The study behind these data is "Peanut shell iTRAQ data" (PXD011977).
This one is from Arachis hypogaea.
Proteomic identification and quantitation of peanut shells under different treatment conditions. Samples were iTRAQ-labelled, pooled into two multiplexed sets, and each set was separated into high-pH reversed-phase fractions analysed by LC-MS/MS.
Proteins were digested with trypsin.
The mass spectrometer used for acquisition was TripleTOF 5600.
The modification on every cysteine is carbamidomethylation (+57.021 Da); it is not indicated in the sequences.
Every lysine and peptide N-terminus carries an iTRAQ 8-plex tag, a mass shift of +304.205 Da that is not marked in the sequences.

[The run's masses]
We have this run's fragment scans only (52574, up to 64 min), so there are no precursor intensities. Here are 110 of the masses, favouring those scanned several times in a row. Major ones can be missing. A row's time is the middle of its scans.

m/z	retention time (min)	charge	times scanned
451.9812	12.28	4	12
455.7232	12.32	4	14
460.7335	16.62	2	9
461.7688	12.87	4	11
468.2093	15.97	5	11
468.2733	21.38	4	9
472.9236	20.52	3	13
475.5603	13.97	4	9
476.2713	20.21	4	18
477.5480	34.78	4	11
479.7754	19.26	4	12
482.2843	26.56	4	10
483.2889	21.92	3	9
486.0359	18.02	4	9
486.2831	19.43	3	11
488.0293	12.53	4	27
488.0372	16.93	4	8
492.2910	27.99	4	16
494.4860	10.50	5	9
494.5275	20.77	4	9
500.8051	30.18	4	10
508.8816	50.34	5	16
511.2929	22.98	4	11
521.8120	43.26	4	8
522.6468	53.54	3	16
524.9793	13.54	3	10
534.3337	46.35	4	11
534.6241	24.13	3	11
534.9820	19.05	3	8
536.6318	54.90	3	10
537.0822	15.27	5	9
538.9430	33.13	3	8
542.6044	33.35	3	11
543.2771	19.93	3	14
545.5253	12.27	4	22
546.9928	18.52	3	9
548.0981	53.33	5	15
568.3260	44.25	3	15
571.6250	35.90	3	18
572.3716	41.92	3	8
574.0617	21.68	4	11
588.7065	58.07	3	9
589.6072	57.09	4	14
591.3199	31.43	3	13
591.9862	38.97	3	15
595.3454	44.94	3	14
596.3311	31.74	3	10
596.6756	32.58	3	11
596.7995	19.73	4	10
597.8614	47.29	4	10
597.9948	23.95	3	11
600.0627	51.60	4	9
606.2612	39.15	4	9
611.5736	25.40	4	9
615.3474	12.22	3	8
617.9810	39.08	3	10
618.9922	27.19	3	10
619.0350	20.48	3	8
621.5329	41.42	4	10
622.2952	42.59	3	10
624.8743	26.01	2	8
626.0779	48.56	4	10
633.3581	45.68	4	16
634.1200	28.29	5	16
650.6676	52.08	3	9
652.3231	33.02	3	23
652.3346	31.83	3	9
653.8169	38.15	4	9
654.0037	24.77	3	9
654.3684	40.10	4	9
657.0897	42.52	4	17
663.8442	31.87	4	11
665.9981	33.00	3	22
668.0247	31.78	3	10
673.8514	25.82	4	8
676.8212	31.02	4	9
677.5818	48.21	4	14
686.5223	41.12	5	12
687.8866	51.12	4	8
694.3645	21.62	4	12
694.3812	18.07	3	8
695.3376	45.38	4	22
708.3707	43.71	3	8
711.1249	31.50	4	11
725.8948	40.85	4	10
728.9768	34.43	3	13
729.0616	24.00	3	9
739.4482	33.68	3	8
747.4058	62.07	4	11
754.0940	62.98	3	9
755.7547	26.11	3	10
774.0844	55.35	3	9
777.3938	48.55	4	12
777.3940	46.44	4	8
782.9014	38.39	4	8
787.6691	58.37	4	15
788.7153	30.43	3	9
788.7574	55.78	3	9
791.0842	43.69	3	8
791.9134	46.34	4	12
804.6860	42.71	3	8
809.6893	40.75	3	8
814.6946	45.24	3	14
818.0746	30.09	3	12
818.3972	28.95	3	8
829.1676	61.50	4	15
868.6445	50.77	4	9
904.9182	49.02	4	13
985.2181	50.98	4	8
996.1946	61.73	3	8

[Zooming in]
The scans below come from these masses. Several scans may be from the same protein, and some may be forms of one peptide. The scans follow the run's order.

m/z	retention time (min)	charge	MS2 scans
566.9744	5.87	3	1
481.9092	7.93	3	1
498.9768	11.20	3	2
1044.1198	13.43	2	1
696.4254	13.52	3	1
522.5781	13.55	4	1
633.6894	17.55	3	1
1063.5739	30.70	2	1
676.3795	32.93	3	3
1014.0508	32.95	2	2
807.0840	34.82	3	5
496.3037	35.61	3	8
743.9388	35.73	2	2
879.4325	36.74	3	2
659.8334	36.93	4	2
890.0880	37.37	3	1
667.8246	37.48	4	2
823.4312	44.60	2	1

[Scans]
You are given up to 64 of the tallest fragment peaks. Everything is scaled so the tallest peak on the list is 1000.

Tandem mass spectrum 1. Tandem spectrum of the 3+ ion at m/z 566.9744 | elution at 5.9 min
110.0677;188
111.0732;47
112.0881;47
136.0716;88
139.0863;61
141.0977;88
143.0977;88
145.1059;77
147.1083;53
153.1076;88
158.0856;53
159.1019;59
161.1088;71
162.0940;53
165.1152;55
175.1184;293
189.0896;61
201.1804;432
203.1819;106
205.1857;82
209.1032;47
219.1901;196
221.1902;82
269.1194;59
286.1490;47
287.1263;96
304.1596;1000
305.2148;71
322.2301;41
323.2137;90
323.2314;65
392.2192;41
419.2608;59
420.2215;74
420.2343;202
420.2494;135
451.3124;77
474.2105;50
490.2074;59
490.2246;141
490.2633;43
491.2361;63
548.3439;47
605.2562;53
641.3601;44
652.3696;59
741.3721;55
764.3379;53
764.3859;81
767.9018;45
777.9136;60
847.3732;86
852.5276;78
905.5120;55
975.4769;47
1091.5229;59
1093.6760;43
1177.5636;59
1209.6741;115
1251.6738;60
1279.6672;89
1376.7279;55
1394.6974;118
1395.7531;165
Peak assignments: y1 +R = 175.12, y2 +E = 304.16, y4 +AD = 490.22, y5 +D = 605.26, y7 +LE = 847.37, y8 +K = 1279.67, b1 +D = 420.23, b2 +K = 852.53, b5 +LED = 1209.67, b7 +AD = 1395.75, y2-H2O = 286.15
Candidates:
1) DKLEDADER 99%

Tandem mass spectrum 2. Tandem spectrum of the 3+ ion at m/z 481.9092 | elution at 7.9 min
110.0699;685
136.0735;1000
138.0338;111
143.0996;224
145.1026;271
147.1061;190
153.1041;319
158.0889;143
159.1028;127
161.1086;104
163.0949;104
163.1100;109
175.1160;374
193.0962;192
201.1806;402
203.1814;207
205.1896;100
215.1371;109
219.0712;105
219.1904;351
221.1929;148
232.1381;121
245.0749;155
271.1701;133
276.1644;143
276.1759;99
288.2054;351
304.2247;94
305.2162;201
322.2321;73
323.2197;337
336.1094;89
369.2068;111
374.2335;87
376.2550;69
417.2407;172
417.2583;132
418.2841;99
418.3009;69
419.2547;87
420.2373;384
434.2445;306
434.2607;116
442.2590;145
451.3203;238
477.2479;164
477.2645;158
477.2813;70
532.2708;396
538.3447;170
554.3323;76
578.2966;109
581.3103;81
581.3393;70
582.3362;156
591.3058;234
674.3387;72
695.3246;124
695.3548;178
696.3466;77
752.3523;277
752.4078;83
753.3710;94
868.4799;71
Peak assignments: y1 +R = 175.12, y2 +I = 288.21, y3 +E = 417.24, y4 +D = 532.27, y5 +Y = 695.32, y6 +G = 752.35, b1 +N[Deamidated] = 420.24, b2 +G = 477.26, b3 +N = 591.31, y1-NH3 = 158.09, y2-NH3 = 271.17, b4-H2O = 674.34, imm Y = 136.07
Candidates:
1) N[Deamidated]GNTGYDEIR 90%

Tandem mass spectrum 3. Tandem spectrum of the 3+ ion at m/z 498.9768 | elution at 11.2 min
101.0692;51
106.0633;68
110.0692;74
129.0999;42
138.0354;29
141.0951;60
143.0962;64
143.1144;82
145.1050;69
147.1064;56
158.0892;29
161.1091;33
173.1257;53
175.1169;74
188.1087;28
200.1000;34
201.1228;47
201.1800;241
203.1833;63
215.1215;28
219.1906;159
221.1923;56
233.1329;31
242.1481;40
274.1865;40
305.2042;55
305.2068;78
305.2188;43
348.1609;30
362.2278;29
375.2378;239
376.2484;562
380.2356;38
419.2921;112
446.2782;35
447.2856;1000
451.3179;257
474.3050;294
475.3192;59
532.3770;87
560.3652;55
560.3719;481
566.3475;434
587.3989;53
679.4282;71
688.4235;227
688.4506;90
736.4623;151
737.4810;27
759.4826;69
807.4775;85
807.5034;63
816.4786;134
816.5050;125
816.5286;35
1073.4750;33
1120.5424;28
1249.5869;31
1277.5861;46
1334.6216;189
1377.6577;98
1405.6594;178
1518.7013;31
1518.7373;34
Peak assignments: y1 +K = 451.32, y2 +D = 566.35, y3 +I = 679.43, y4 +G = 736.46, y5 +A = 807.48, b1 +A = 376.25, b2 +A = 447.29, b3 +I = 560.37, b4 +Q = 688.42, b6 +AG = 816.48, a2 = 419.29, a3 = 532.38, int IQ = 242.15, imm Q = 101.07
Candidates:
1) AAIQAGIDK 99%

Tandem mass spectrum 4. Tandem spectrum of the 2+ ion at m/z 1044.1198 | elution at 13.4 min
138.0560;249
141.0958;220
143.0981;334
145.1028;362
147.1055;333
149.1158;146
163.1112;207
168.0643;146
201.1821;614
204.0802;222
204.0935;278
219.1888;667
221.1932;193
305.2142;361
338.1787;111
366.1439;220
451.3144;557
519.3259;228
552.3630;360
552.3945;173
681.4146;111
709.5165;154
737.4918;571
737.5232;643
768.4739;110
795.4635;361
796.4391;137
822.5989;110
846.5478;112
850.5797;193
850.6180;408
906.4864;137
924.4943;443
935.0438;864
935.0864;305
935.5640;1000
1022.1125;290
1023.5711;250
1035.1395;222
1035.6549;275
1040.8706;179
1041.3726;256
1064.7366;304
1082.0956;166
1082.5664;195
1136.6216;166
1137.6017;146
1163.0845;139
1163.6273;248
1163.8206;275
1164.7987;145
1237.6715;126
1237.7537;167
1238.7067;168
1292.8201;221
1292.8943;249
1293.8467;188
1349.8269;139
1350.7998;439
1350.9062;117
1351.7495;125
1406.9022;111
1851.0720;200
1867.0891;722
Peak assignments: y1 +K = 451.31, y2 +T = 552.36, y3 +E = 681.41, y5 +GG = 795.46, y6 +E = 924.49, y7 +V = 1023.57, y9 +TI = 1237.67, y10 +L = 1350.80, b1 +K = 737.52, b2 +L = 850.62, b4 +TI = 1064.74, b5 +V = 1163.82, b6 +E = 1292.82, b8 +GG = 1406.90, b9 2+ +E = 768.47, y6-H2O = 906.49, a1 = 709.52, a2 = 822.60, p-H2O 2+ = 1035.14, p-NH3 2+ = 1035.65, tag ion = 305.21
Candidates:
1) KLTIVEGGETK 99%

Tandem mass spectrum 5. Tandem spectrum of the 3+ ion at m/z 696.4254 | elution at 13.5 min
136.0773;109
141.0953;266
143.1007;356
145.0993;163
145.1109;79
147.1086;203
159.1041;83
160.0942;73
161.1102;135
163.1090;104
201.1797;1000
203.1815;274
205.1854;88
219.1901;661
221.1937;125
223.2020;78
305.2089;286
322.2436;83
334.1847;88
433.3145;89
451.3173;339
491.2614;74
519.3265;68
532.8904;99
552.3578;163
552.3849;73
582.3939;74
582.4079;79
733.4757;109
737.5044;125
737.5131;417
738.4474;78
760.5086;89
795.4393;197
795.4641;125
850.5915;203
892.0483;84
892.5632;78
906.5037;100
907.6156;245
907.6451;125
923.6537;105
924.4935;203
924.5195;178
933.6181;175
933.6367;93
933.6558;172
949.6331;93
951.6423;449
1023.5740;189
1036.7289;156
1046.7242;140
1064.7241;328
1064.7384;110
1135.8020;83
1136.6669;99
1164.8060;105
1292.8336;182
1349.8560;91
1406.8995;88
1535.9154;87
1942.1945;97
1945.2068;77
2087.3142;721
The same neutral mass as scan 4, in a different charge state and at about the same time. The peaks in common include scan 4's b1, b4, b6, b8, y1, y2, y6 and y7.
Peak assignments: y1 +K = 451.32, y2 +T = 552.36, y5 +GGE = 795.44, y6 +E = 924.49, y7 +V = 1023.57, y8 +I = 1136.67, b1 +K = 737.51, b2 +L = 850.59, b3 +T = 951.64, b4 +I = 1064.72, b5 2+ +V = 582.41, b6 +E = 1292.83, b7 +G = 1349.86, b8 +G = 1406.90, b9 +E = 1535.92, b3-H2O = 933.64, b4-H2O = 1046.72, a3 = 923.65, a4 = 1036.73
Candidates:
1) KLTIVEGGETK 99%

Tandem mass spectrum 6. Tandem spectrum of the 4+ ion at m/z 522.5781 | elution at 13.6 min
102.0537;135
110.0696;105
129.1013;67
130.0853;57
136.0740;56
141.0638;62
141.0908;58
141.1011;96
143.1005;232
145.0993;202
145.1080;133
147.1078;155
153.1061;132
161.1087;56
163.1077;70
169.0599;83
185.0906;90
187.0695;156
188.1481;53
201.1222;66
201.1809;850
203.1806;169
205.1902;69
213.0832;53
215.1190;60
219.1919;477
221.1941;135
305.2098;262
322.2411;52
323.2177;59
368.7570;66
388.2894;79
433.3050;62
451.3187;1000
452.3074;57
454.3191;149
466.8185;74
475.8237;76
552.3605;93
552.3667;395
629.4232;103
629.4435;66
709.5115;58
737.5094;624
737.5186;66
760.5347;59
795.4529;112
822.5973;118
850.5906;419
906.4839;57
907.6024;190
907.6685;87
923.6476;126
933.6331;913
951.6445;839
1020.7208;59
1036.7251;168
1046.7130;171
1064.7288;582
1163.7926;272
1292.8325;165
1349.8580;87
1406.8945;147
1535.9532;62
Same neutral mass as scan 5, at another charge and at about the same time. Recurring here: scan 5's b3, b4, b6, b7, b8, y1, y2 and y5.
Peak assignments: y1 +K = 451.32, y2 +T = 552.37, y5 +GGE = 795.45, b1 +K = 737.51, b2 +L = 850.59, b3 +T = 951.64, b4 +I = 1064.73, b5 +V = 1163.79, b6 +E = 1292.83, b7 +G = 1349.86, b8 +G = 1406.89, b9 +E = 1535.95, y1-H2O = 433.31, y6-H2O = 906.48, b3-H2O = 933.63, b4-H2O = 1046.71, a1 = 709.51, a2 = 822.60, a3 = 923.65, int EG-H2O = 169.06, int EG = 187.07, imm E = 102.05, tag ion = 305.21
Candidates:
1) KLTIVEGGETK 99%

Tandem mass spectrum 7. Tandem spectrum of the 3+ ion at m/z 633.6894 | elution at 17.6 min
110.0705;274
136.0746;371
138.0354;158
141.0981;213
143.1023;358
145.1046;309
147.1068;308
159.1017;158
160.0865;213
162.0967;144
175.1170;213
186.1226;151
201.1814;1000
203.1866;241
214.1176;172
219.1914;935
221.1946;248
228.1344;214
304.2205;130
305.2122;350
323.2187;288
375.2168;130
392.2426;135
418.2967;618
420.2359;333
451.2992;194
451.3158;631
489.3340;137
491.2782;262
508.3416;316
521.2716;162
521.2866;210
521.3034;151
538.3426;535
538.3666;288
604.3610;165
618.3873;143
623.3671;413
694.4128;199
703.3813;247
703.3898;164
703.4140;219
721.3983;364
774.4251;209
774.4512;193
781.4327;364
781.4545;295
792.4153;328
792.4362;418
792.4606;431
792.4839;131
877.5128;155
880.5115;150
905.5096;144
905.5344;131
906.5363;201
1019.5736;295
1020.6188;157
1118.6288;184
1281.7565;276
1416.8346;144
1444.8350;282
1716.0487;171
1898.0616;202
Peak assignments: y1 +K = 451.32, y2 +G = 508.34, y3 +D = 623.37, y4 +A = 694.41, y5 +S = 781.43, y6 +V = 880.51, b1 +D = 420.24, b2 +T = 521.29, b4 +IS = 721.40, b5 +A = 792.44, b6 +L = 905.53, b7 +N = 1019.57, b8 +V = 1118.63, b4-H2O = 703.39, b5-H2O = 774.43, a1 = 392.24, tag ion = 305.21
Candidates:
1) DTISALNVSADGK 99%

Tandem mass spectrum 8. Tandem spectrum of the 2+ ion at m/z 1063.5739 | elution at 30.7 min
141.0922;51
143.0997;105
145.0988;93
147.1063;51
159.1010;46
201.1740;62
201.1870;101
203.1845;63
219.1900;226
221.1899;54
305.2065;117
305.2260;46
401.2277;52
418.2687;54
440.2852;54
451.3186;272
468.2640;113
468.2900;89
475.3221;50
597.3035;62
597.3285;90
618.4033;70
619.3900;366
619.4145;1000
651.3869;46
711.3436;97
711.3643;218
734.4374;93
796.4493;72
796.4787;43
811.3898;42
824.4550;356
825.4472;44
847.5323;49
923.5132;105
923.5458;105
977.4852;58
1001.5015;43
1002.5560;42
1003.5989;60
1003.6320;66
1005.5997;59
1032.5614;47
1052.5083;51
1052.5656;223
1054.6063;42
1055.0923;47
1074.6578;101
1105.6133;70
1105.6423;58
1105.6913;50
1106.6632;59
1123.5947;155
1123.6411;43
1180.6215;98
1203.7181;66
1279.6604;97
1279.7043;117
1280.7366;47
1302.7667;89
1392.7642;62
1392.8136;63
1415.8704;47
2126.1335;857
Peak assignments: y1 +K = 451.32, y3 +PA = 619.41, y4 +D = 734.44, y5 +I = 847.53, y7 +GV = 1003.60, y8 +A = 1074.66, y9 +E = 1203.72, y10 +V = 1302.77, y11 +L = 1415.87, b2 +YE = 597.33, b3 +N = 711.36, b4 +L = 824.46, b5 +V = 923.51, b6 +E = 1052.57, b7 +A = 1123.59, b8 +G = 1180.62, b9 +V = 1279.70, b10 +I = 1392.76, a1 = 440.29, p-H2O 2+ = 1054.61, p-NH3 2+ = 1055.09
Candidates:
1) YENLVEAGVIDPAK 99%

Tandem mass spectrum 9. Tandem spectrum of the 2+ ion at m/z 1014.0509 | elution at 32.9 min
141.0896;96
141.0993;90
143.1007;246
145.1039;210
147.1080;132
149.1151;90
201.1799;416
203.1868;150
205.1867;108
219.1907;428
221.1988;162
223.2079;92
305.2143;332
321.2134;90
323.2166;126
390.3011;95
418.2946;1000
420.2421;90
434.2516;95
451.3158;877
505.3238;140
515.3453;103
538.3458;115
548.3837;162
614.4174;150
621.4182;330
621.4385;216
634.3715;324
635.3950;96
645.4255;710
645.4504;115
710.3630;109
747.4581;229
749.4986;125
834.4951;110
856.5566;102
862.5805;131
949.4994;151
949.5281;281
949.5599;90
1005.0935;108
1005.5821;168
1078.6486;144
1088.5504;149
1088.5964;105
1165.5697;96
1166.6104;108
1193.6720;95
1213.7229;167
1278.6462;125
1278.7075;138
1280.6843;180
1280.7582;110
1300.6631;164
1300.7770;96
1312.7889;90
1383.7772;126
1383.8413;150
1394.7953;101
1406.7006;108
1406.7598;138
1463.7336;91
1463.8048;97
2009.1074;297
Peak assignments: y1 +K = 451.32, y3 +GL = 621.42, y5 +LQ = 862.58, y7 +SE = 1078.65, y8 +D = 1193.67, y9 +S = 1280.68, b1 +L = 418.29, b2 +S = 505.32, b3 +E = 634.37, b4 +L = 747.46, b5 +S = 834.50, b6 +D = 949.53, b8 +SE = 1165.57, b11 +LQG = 1463.73, a1 = 390.30, p-NH3 2+ = 1005.58, tag ion = 305.21
Candidates:
1) LSELSDSELQGLK 99%

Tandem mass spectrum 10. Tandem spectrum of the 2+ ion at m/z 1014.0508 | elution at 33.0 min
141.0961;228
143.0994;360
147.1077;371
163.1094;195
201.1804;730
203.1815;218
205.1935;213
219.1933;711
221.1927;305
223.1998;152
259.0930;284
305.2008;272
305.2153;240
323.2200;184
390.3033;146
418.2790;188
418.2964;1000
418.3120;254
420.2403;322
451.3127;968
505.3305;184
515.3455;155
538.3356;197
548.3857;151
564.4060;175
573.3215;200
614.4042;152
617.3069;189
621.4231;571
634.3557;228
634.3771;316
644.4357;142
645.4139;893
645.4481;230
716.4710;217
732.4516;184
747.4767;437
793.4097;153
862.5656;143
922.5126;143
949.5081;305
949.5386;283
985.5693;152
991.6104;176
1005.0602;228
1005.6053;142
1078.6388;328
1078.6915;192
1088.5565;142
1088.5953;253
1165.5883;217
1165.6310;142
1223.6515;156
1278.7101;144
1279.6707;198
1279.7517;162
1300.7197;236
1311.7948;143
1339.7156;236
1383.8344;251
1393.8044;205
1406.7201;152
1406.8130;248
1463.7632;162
Same precursor as scan 9 and at about the same time. The peaks in common include scan 9's b3, b6, b8, b11, y1, y3, y5 and y7.
Peak assignments: y1 +K = 451.31, y2 +L = 564.41, y3 +G = 621.42, y5 +LQ = 862.57, y6 +E = 991.61, y7 +S = 1078.64, y10 +LSD = 1393.80, b1 +L = 418.30, b2 +S = 505.33, b3 +E = 634.38, b6 +LSD = 949.51, b8 +SE = 1165.59, b10 +LQ = 1406.72, b11 +G = 1463.76, y4-NH3 = 732.45, a1 = 390.30, p-H2O 2+ = 1005.06
Candidates:
1) LSELSDSELQGLK 99%

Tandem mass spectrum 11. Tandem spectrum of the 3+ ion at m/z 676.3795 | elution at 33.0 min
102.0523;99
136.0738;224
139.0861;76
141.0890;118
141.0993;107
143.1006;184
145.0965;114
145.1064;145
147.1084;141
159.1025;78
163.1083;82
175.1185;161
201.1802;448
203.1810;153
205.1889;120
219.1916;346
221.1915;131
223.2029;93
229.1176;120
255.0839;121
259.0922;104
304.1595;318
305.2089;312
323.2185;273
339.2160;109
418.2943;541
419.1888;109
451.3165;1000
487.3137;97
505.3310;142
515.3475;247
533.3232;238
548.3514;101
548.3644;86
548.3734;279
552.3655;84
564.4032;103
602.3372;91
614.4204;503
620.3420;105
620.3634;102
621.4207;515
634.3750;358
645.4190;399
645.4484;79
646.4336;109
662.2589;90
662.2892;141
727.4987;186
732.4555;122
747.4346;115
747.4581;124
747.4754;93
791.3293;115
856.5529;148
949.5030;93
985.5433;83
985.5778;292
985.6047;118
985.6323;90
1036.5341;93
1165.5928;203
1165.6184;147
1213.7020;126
The same neutral mass as scan 9, at another charge and at about the same time. The peaks in common include that scan's b1, b2, b3, b4, b8, y1 and y3.
Peak assignments: y1 +K = 451.32, y2 +L = 564.40, y3 +G = 621.42, b1 +L = 418.29, b2 +S = 505.33, b3 +E = 634.38, b4 +L = 747.46, b6 +SD = 949.50, b7 +S = 1036.53, b8 +E = 1165.59, y4-NH3 = 732.46, b2-H2O = 487.31
Candidates:
1) LSELSDSELQGLK 99%

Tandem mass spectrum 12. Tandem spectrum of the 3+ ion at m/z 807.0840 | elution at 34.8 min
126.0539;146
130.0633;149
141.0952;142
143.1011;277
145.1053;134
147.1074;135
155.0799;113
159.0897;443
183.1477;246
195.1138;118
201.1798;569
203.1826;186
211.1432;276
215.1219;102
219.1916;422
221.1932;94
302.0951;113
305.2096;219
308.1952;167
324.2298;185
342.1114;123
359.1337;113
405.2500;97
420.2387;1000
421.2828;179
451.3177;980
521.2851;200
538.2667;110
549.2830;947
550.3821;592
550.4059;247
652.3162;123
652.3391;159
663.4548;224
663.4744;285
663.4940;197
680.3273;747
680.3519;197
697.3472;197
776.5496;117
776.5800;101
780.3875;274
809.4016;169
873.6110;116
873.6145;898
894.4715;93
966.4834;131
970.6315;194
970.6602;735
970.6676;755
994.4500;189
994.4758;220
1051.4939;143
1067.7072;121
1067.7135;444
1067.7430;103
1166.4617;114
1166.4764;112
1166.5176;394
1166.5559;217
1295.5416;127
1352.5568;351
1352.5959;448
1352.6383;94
Peak assignments: y1 +K = 451.32, y2 +V = 550.38, y3 +L = 663.47, y4 +L = 776.55, y5 +P = 873.61, y6 +P = 970.66, y7 +P = 1067.71, b1 +D = 420.24, b2 +E = 549.28, b3 +M = 680.33, b5 +QW = 994.45, b6 +G = 1051.49, b7 +D = 1166.52, b8 +E = 1295.54, b9 +G = 1352.56, a2 = 521.29, a3 = 652.34, int GP = 155.08, int PL-CO = 183.15, int PP = 195.11, int PL = 211.14, int PPL = 308.20, int PLL = 324.23, int WGD = 359.13, int PPPL = 405.25, int PPLL = 421.28, imm W = 159.09
Candidates:
1) DEMQWGDEGPPPLLVK 99%

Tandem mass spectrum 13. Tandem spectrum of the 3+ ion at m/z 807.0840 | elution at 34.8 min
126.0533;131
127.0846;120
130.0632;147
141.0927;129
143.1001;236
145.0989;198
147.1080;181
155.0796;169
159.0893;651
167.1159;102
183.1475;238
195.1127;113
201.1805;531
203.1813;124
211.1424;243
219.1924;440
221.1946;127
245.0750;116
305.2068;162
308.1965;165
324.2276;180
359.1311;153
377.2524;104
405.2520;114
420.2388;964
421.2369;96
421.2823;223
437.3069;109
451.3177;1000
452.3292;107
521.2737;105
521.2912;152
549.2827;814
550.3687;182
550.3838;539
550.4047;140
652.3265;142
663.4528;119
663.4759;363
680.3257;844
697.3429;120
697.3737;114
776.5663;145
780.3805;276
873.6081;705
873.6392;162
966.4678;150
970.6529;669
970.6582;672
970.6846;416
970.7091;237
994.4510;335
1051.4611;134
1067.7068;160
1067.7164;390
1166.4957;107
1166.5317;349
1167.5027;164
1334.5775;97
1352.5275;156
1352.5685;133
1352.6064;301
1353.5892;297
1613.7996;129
The same precursor as scan 12 and at about the same time. The peaks in common include that scan's b9, y1, y2, y3, y4, y5, y6 and y7.
Peak assignments: y1 +K = 451.32, y2 +V = 550.38, y3 +L = 663.48, y4 +L = 776.57, y5 +P = 873.61, y5 2+ = 437.31, y6 +P = 970.66, y7 +P = 1067.72, b1 +D = 420.24, b2 +E = 549.28, b3 +M = 680.33, b5 +QW = 994.45, b6 +G = 1051.46, b7 +D = 1166.50, b9 +EG = 1352.57, b9-H2O = 1334.58, a2 = 521.29, a3 = 652.33, a5 = 966.47, int GP = 155.08, int PP-CO = 167.12, int PL-CO = 183.15, int PP = 195.11, int PL = 211.14, int DE = 245.08, int PPL = 308.20, int PLL = 324.23, int PPPL = 405.25, int PPLL = 421.28, imm W = 159.09
Candidates:
1) DEMQWGDEGPPPLLVK 99%

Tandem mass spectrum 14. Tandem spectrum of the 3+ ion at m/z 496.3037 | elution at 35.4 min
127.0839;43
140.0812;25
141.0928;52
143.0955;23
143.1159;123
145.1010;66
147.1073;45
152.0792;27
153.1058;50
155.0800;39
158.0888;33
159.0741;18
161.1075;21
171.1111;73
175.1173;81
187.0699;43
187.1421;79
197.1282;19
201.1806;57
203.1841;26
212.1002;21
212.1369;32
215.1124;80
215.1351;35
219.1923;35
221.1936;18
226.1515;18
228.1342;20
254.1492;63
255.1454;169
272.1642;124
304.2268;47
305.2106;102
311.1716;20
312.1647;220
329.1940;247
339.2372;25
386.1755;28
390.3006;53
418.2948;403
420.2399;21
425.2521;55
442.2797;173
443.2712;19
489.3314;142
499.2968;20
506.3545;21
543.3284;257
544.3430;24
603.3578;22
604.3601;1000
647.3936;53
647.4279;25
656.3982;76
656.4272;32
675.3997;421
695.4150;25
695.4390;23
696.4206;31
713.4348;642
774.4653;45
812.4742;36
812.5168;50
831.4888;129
Peak assignments: y1 +R = 175.12, y3 +GP = 329.19, y4 +L = 442.28, y5 +T = 543.33, y5 2+ = 272.16, y6 +L = 656.40, y7 +G = 713.43, b1 +L = 418.29, b2 +A = 489.33, b3 +D = 604.36, b4 +A = 675.40, b5 +V = 774.47, b6 +G = 831.49, y2-NH3 = 255.15, y3-NH3 = 312.16, y4-NH3 = 425.25, y7-H2O = 695.42, a1 = 390.30, int AV-CO = 143.12, int GP = 155.08, int AV = 171.11, int AD = 187.07, int AVG = 228.13, tag ion = 305.21
Candidates:
1) LADAVGLTLGPR 99%

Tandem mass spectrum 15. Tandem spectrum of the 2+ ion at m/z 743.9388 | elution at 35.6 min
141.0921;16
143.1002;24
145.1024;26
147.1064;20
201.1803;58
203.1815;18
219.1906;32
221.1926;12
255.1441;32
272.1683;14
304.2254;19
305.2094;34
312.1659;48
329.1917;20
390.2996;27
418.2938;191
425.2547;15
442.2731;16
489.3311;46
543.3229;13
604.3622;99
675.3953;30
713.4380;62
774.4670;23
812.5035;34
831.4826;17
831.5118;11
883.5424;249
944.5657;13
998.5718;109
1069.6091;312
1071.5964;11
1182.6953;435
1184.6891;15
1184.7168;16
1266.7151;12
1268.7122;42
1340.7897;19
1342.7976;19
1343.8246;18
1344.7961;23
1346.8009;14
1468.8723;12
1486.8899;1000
The same neutral mass as scan 14, in a different charge state and at about the same time. The peaks in common include scan 14's b3, b4, b5, b6, y3, y4, y5 and y7.
Peak assignments: y2 +PR = 272.17, y3 +G = 329.19, y4 +L = 442.27, y5 +T = 543.32, y7 +GL = 713.44, y8 +V = 812.50, y9 +A = 883.54, y10 +D = 998.57, y11 +A = 1069.61, b1 +L = 418.29, b2 +A = 489.33, b3 +D = 604.36, b4 +A = 675.40, b5 +V = 774.47, b6 +G = 831.48, b7 +L = 944.57, y2-NH3 = 255.14, y3-NH3 = 312.17, y4-NH3 = 425.25, a1 = 390.30, p = 1486.89, tag ion = 305.21
Candidates:
1) LADAVGLTLGPR 99%

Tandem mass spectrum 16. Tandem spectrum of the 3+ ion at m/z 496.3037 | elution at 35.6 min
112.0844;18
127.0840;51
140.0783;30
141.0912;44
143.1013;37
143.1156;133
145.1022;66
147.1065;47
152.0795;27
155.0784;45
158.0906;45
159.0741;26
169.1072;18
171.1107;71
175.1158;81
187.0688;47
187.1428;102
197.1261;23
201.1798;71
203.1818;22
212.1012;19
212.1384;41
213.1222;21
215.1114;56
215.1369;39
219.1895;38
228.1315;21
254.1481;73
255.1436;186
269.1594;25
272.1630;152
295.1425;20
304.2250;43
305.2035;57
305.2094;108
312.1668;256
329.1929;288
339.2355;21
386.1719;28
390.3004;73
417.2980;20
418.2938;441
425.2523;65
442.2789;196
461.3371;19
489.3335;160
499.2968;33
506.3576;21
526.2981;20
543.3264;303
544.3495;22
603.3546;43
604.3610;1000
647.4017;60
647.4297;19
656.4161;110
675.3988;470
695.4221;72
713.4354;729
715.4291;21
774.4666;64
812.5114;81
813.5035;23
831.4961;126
The same precursor as scan 14 and at about the same time. Shared peaks include scan 14's b5, b6, y1, y3, y4, y5, y5 2+ and y7.
Peak assignments: y1 +R = 175.12, y3 +GP = 329.19, y4 +L = 442.28, y5 +T = 543.33, y5 2+ = 272.16, y6 +L = 656.42, y7 +G = 713.44, y8 +V = 812.51, b1 +L = 418.29, b2 +A = 489.33, b3 +D = 604.36, b4 +A = 675.40, b5 +V = 774.47, b6 +G = 831.50, y1-NH3 = 158.09, y2-NH3 = 255.14, y3-NH3 = 312.17, y4-NH3 = 425.25, y5-NH3 = 526.30, y7-H2O = 695.42, a1 = 390.30, a2 = 461.34, a4 = 647.40
Candidates:
1) LADAVGLTLGPR 99%

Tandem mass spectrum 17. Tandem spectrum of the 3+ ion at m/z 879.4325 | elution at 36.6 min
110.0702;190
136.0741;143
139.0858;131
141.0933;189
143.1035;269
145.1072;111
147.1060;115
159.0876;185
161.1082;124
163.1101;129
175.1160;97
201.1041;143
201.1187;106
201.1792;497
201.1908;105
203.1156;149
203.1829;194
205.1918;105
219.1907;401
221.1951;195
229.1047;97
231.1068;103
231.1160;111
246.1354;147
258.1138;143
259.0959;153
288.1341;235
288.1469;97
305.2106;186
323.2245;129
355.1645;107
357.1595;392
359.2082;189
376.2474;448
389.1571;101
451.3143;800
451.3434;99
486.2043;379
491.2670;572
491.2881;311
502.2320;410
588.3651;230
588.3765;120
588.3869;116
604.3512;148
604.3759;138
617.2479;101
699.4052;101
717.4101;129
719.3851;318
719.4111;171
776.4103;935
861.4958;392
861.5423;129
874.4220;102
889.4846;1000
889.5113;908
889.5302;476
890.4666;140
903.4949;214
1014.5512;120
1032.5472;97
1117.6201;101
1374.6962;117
Peak assignments: y1 +K = 451.31, y2 +H = 588.38, y3 +E = 717.41, y3 2+ = 359.21, y4 +W = 903.49, y5 +E = 1032.55, y11 2+ = 874.42, b1 +A = 376.25, b2 +D = 491.27, b3 +I = 604.35, b4 +D = 719.39, b5 +G = 776.41, b6 +L = 889.48, b10 = 1374.70, y3-H2O = 699.41, y5-H2O = 1014.55, a6 = 861.50, int PMQ = 357.16, imm H = 110.07, tag ion = 305.21
Candidates:
1) ADIDGLPMQEMVEWEHK 99%

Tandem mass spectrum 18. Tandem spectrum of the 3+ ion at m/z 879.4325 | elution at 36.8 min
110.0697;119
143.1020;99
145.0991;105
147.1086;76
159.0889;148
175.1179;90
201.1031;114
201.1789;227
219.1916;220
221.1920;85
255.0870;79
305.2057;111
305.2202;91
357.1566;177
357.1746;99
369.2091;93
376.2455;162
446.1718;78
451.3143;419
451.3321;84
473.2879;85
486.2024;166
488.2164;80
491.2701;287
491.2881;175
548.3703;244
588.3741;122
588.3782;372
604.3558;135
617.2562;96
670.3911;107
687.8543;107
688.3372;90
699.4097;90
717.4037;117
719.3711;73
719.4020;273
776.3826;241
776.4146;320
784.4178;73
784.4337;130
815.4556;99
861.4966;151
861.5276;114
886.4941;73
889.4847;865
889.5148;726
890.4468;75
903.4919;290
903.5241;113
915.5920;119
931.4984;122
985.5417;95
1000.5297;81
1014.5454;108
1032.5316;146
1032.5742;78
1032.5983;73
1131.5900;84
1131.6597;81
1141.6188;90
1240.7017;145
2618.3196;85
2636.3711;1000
The same precursor as scan 17 and at about the same time. The peaks in common include that scan's b4, b5, b6, y1, y2, y3, y4 and y5.
Peak assignments: y1 +K = 451.31, y2 +H = 588.38, y3 +E = 717.40, y4 +W = 903.49, y5 +E = 1032.53, y6 +V = 1131.59, b1 +A = 376.25, b2 +D = 491.27, b3 +I = 604.36, b4 +D = 719.37, b5 +G = 776.41, b6 +L = 889.48, y3-H2O = 699.41, a6 = 861.50, int PMQ = 357.16, int QEMV = 488.22, imm H = 110.07, imm W = 159.09
Candidates:
1) ADIDGLPMQEMVEWEHK 99%

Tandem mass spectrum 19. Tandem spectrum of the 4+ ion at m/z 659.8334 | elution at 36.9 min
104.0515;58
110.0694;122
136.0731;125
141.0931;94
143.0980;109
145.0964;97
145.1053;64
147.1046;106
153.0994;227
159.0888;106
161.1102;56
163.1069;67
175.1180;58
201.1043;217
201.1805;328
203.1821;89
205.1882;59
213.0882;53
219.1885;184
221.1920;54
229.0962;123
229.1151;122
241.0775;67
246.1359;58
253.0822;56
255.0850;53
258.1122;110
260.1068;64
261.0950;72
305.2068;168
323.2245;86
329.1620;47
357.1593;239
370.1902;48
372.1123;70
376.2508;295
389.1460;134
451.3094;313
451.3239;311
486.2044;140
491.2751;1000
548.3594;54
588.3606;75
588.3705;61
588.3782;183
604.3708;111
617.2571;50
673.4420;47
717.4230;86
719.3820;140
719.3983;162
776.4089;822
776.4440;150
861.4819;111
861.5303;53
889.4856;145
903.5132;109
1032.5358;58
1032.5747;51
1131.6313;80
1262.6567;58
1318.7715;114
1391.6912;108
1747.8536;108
Same neutral mass as scan 17, at another charge and at about the same time. The peaks in common include scan 17's b4, b5, b6, y1, y2, y3, y4 and y5.
Peak assignments: y1 +K = 451.32, y2 +H = 588.38, y3 +E = 717.42, y4 +W = 903.51, y5 +E = 1032.54, y6 +V = 1131.63, y7 +M = 1262.66, y8 +E = 1391.69, y11 +PMQ = 1747.85, b1 +A = 376.25, b2 +D = 491.28, b3 +I = 604.37, b4 +D = 719.38, b5 +G = 776.41, b6 +L = 889.49, int MQ = 260.11, int PMQ = 357.16, int PMQE = 486.20, imm M = 104.05, imm H = 110.07, imm W = 159.09
Candidates:
1) ADIDGLPMQEMVEWEHK 99%

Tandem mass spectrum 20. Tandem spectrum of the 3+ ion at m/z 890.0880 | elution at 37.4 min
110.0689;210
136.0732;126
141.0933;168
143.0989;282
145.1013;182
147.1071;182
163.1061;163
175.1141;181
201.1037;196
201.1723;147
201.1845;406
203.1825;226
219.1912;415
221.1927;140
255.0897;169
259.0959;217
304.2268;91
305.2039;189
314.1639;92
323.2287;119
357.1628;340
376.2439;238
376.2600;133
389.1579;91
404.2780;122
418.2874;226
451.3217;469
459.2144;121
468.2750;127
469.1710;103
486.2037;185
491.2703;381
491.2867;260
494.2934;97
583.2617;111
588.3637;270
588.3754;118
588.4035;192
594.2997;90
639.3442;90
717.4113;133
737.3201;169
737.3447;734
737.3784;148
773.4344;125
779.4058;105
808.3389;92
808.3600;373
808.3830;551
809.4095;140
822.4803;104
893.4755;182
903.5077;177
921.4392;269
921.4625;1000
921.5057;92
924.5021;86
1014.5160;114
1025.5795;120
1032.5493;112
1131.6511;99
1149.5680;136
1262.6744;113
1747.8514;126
Peak assignments: y1 +K = 451.32, y2 +H = 588.38, y3 +E = 717.41, y4 +W = 903.51, y5 +E = 1032.55, y7 +MV = 1262.67, y11 = 1747.85, b1 +A = 376.24, b2 +D = 491.27, b4 +MD = 737.34, b5 +A = 808.38, b6 +L = 921.46, b8 +PM = 1149.57, y5-H2O = 1014.52, a6 = 893.48, int PMQ = 357.16, int PMQE = 486.20, imm H = 110.07
Candidates:
1) ADMDALPMQEMVEWEHK 99%

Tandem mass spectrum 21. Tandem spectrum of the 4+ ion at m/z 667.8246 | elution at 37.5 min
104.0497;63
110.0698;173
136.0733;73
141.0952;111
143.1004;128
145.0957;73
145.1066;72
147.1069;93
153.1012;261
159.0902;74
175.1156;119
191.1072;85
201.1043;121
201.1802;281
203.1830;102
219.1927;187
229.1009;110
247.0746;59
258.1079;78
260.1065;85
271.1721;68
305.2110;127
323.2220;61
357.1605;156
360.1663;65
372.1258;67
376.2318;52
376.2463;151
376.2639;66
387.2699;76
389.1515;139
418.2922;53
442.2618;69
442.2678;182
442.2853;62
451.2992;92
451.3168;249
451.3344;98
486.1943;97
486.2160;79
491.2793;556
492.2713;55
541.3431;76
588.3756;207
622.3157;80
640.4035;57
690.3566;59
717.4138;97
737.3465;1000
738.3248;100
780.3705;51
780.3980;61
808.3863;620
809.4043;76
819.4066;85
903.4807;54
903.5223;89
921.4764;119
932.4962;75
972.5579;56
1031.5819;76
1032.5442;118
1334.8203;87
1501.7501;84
Same neutral mass as scan 20, in a different charge state and at about the same time. The peaks in common include that scan's b2, b4, b5, b6, y1, y2, y3 and y5.
Peak assignments: y1 +K = 451.32, y2 +H = 588.38, y3 +E = 717.41, y5 +EW = 1032.54, b1 +A = 376.25, b2 +D = 491.28, b3 +M = 622.32, b4 +D = 737.35, b5 +A = 808.39, b6 +L = 921.48, y9-H2O = 1501.75, int PM-CO = 201.10, int PM = 229.10, int DM = 247.07, int QE = 258.11, int MQ = 260.11, int PMQ = 357.16, int MQE = 389.15, imm H = 110.07, imm W = 159.09, tag ion = 305.21
Candidates:
1) ADMDALPMQEMVEWEHK 99%
Probably mixed in: HVVFGQVLEGMDIVR, charge 3, m/z 668.37; its peaks: y3 = 387.27, b2 = 541.34, y6 = 690.36, y7 = 819.41, b6 = 972.56

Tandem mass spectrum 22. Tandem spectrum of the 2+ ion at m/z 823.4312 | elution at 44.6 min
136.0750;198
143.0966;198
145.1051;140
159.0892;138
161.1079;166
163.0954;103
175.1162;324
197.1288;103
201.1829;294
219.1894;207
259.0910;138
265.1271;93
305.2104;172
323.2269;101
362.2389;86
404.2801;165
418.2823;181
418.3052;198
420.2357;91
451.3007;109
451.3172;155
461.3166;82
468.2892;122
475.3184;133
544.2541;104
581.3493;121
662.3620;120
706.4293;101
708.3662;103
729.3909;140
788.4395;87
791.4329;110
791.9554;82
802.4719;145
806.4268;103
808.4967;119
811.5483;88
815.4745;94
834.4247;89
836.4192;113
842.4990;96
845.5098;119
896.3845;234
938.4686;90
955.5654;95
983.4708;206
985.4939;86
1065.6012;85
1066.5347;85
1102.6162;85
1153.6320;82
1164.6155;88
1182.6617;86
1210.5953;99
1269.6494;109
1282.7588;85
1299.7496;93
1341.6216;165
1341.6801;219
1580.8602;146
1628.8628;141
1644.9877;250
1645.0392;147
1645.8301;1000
Peak assignments: no assignments
Candidates: no confident match

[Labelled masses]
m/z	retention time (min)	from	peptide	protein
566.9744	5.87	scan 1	DKLEDADER	RuBisCO large subunit-binding protein subunit alpha (A0A445E4X3)
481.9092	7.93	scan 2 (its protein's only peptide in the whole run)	N[Deamidated]GNTGYDEIR	transketolase (A0A444XUY6) (rests on one peptide)
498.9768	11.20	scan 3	AAIQAGIDK	RuBisCO large subunit-binding protein subunit alpha (A0A445E4X3)
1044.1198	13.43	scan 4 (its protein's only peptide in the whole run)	KLTIVEGGETK	Bet v I/Major latex protein domain-containing protein (A0A445ELU7) (rests on one peptide)
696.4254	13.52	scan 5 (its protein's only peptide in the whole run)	KLTIVEGGETK	Bet v I/Major latex protein domain-containing protein (A0A445ELU7) (rests on one peptide)
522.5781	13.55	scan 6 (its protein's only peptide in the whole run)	KLTIVEGGETK	Bet v I/Major latex protein domain-containing protein (A0A445ELU7) (rests on one peptide)
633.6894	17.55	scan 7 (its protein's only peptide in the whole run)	DTISALNVSADGK	Uncharacterized protein (A0A445DH35) (rests on one peptide)
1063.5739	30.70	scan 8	YENLVEAGVIDPAK	RuBisCO large subunit-binding protein subunit alpha (A0A445E4X3)
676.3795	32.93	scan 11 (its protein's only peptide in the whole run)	LSELSDSELQGLK	Histidinol dehydrogenase, chloroplastic (A0A445DMC3) (rests on one peptide)
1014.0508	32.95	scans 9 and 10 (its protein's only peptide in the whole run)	LSELSDSELQGLK	Histidinol dehydrogenase, chloroplastic (A0A445DMC3) (rests on one peptide)
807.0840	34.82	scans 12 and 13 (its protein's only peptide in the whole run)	DEMQWGDEGPPPLLVK	Dihydroorotate dehydrogenase (quinone), mitochondrial (A0A444XUE9) (rests on one peptide)
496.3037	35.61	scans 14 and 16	LADAVGLTLGPR	RuBisCO large subunit-binding protein subunit alpha (A0A445E4X3)
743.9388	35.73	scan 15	LADAVGLTLGPR	RuBisCO large subunit-binding protein subunit alpha (A0A445E4X3)
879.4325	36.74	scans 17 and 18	ADIDGLPMQEMVEWEHK	a variant or close relative of Peptidase M20 dimerisation domain-containing protein (A0A444XDA0)
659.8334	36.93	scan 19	ADIDGLPMQEMVEWEHK	a variant or close relative of Peptidase M20 dimerisation domain-containing protein (A0A444XDA0)
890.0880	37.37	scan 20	ADMDALPMQEMVEWEHK	Peptidase M20 dimerisation domain-containing protein (A0A444XDA0)
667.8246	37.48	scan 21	ADMDALPMQEMVEWEHK	Peptidase M20 dimerisation domain-containing protein (A0A444XDA0)
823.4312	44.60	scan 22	not assigned	-

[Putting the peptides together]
- Scans 1, 3, 8, 14, 15 and 16: 4 peptides of RuBisCO large subunit-binding protein subunit alpha (Ahy_A03g016918, A0A445E4X3). These scans cover residues 131-151, 547-555 and 603-616 of its 658 residues.
- Scans 17, 18, 19, 20 and 21: 2 peptides of Peptidase M20 dimerisation domain-containing protein (Ahy_B09g095086, A0A444XDA0) or of its close relatives.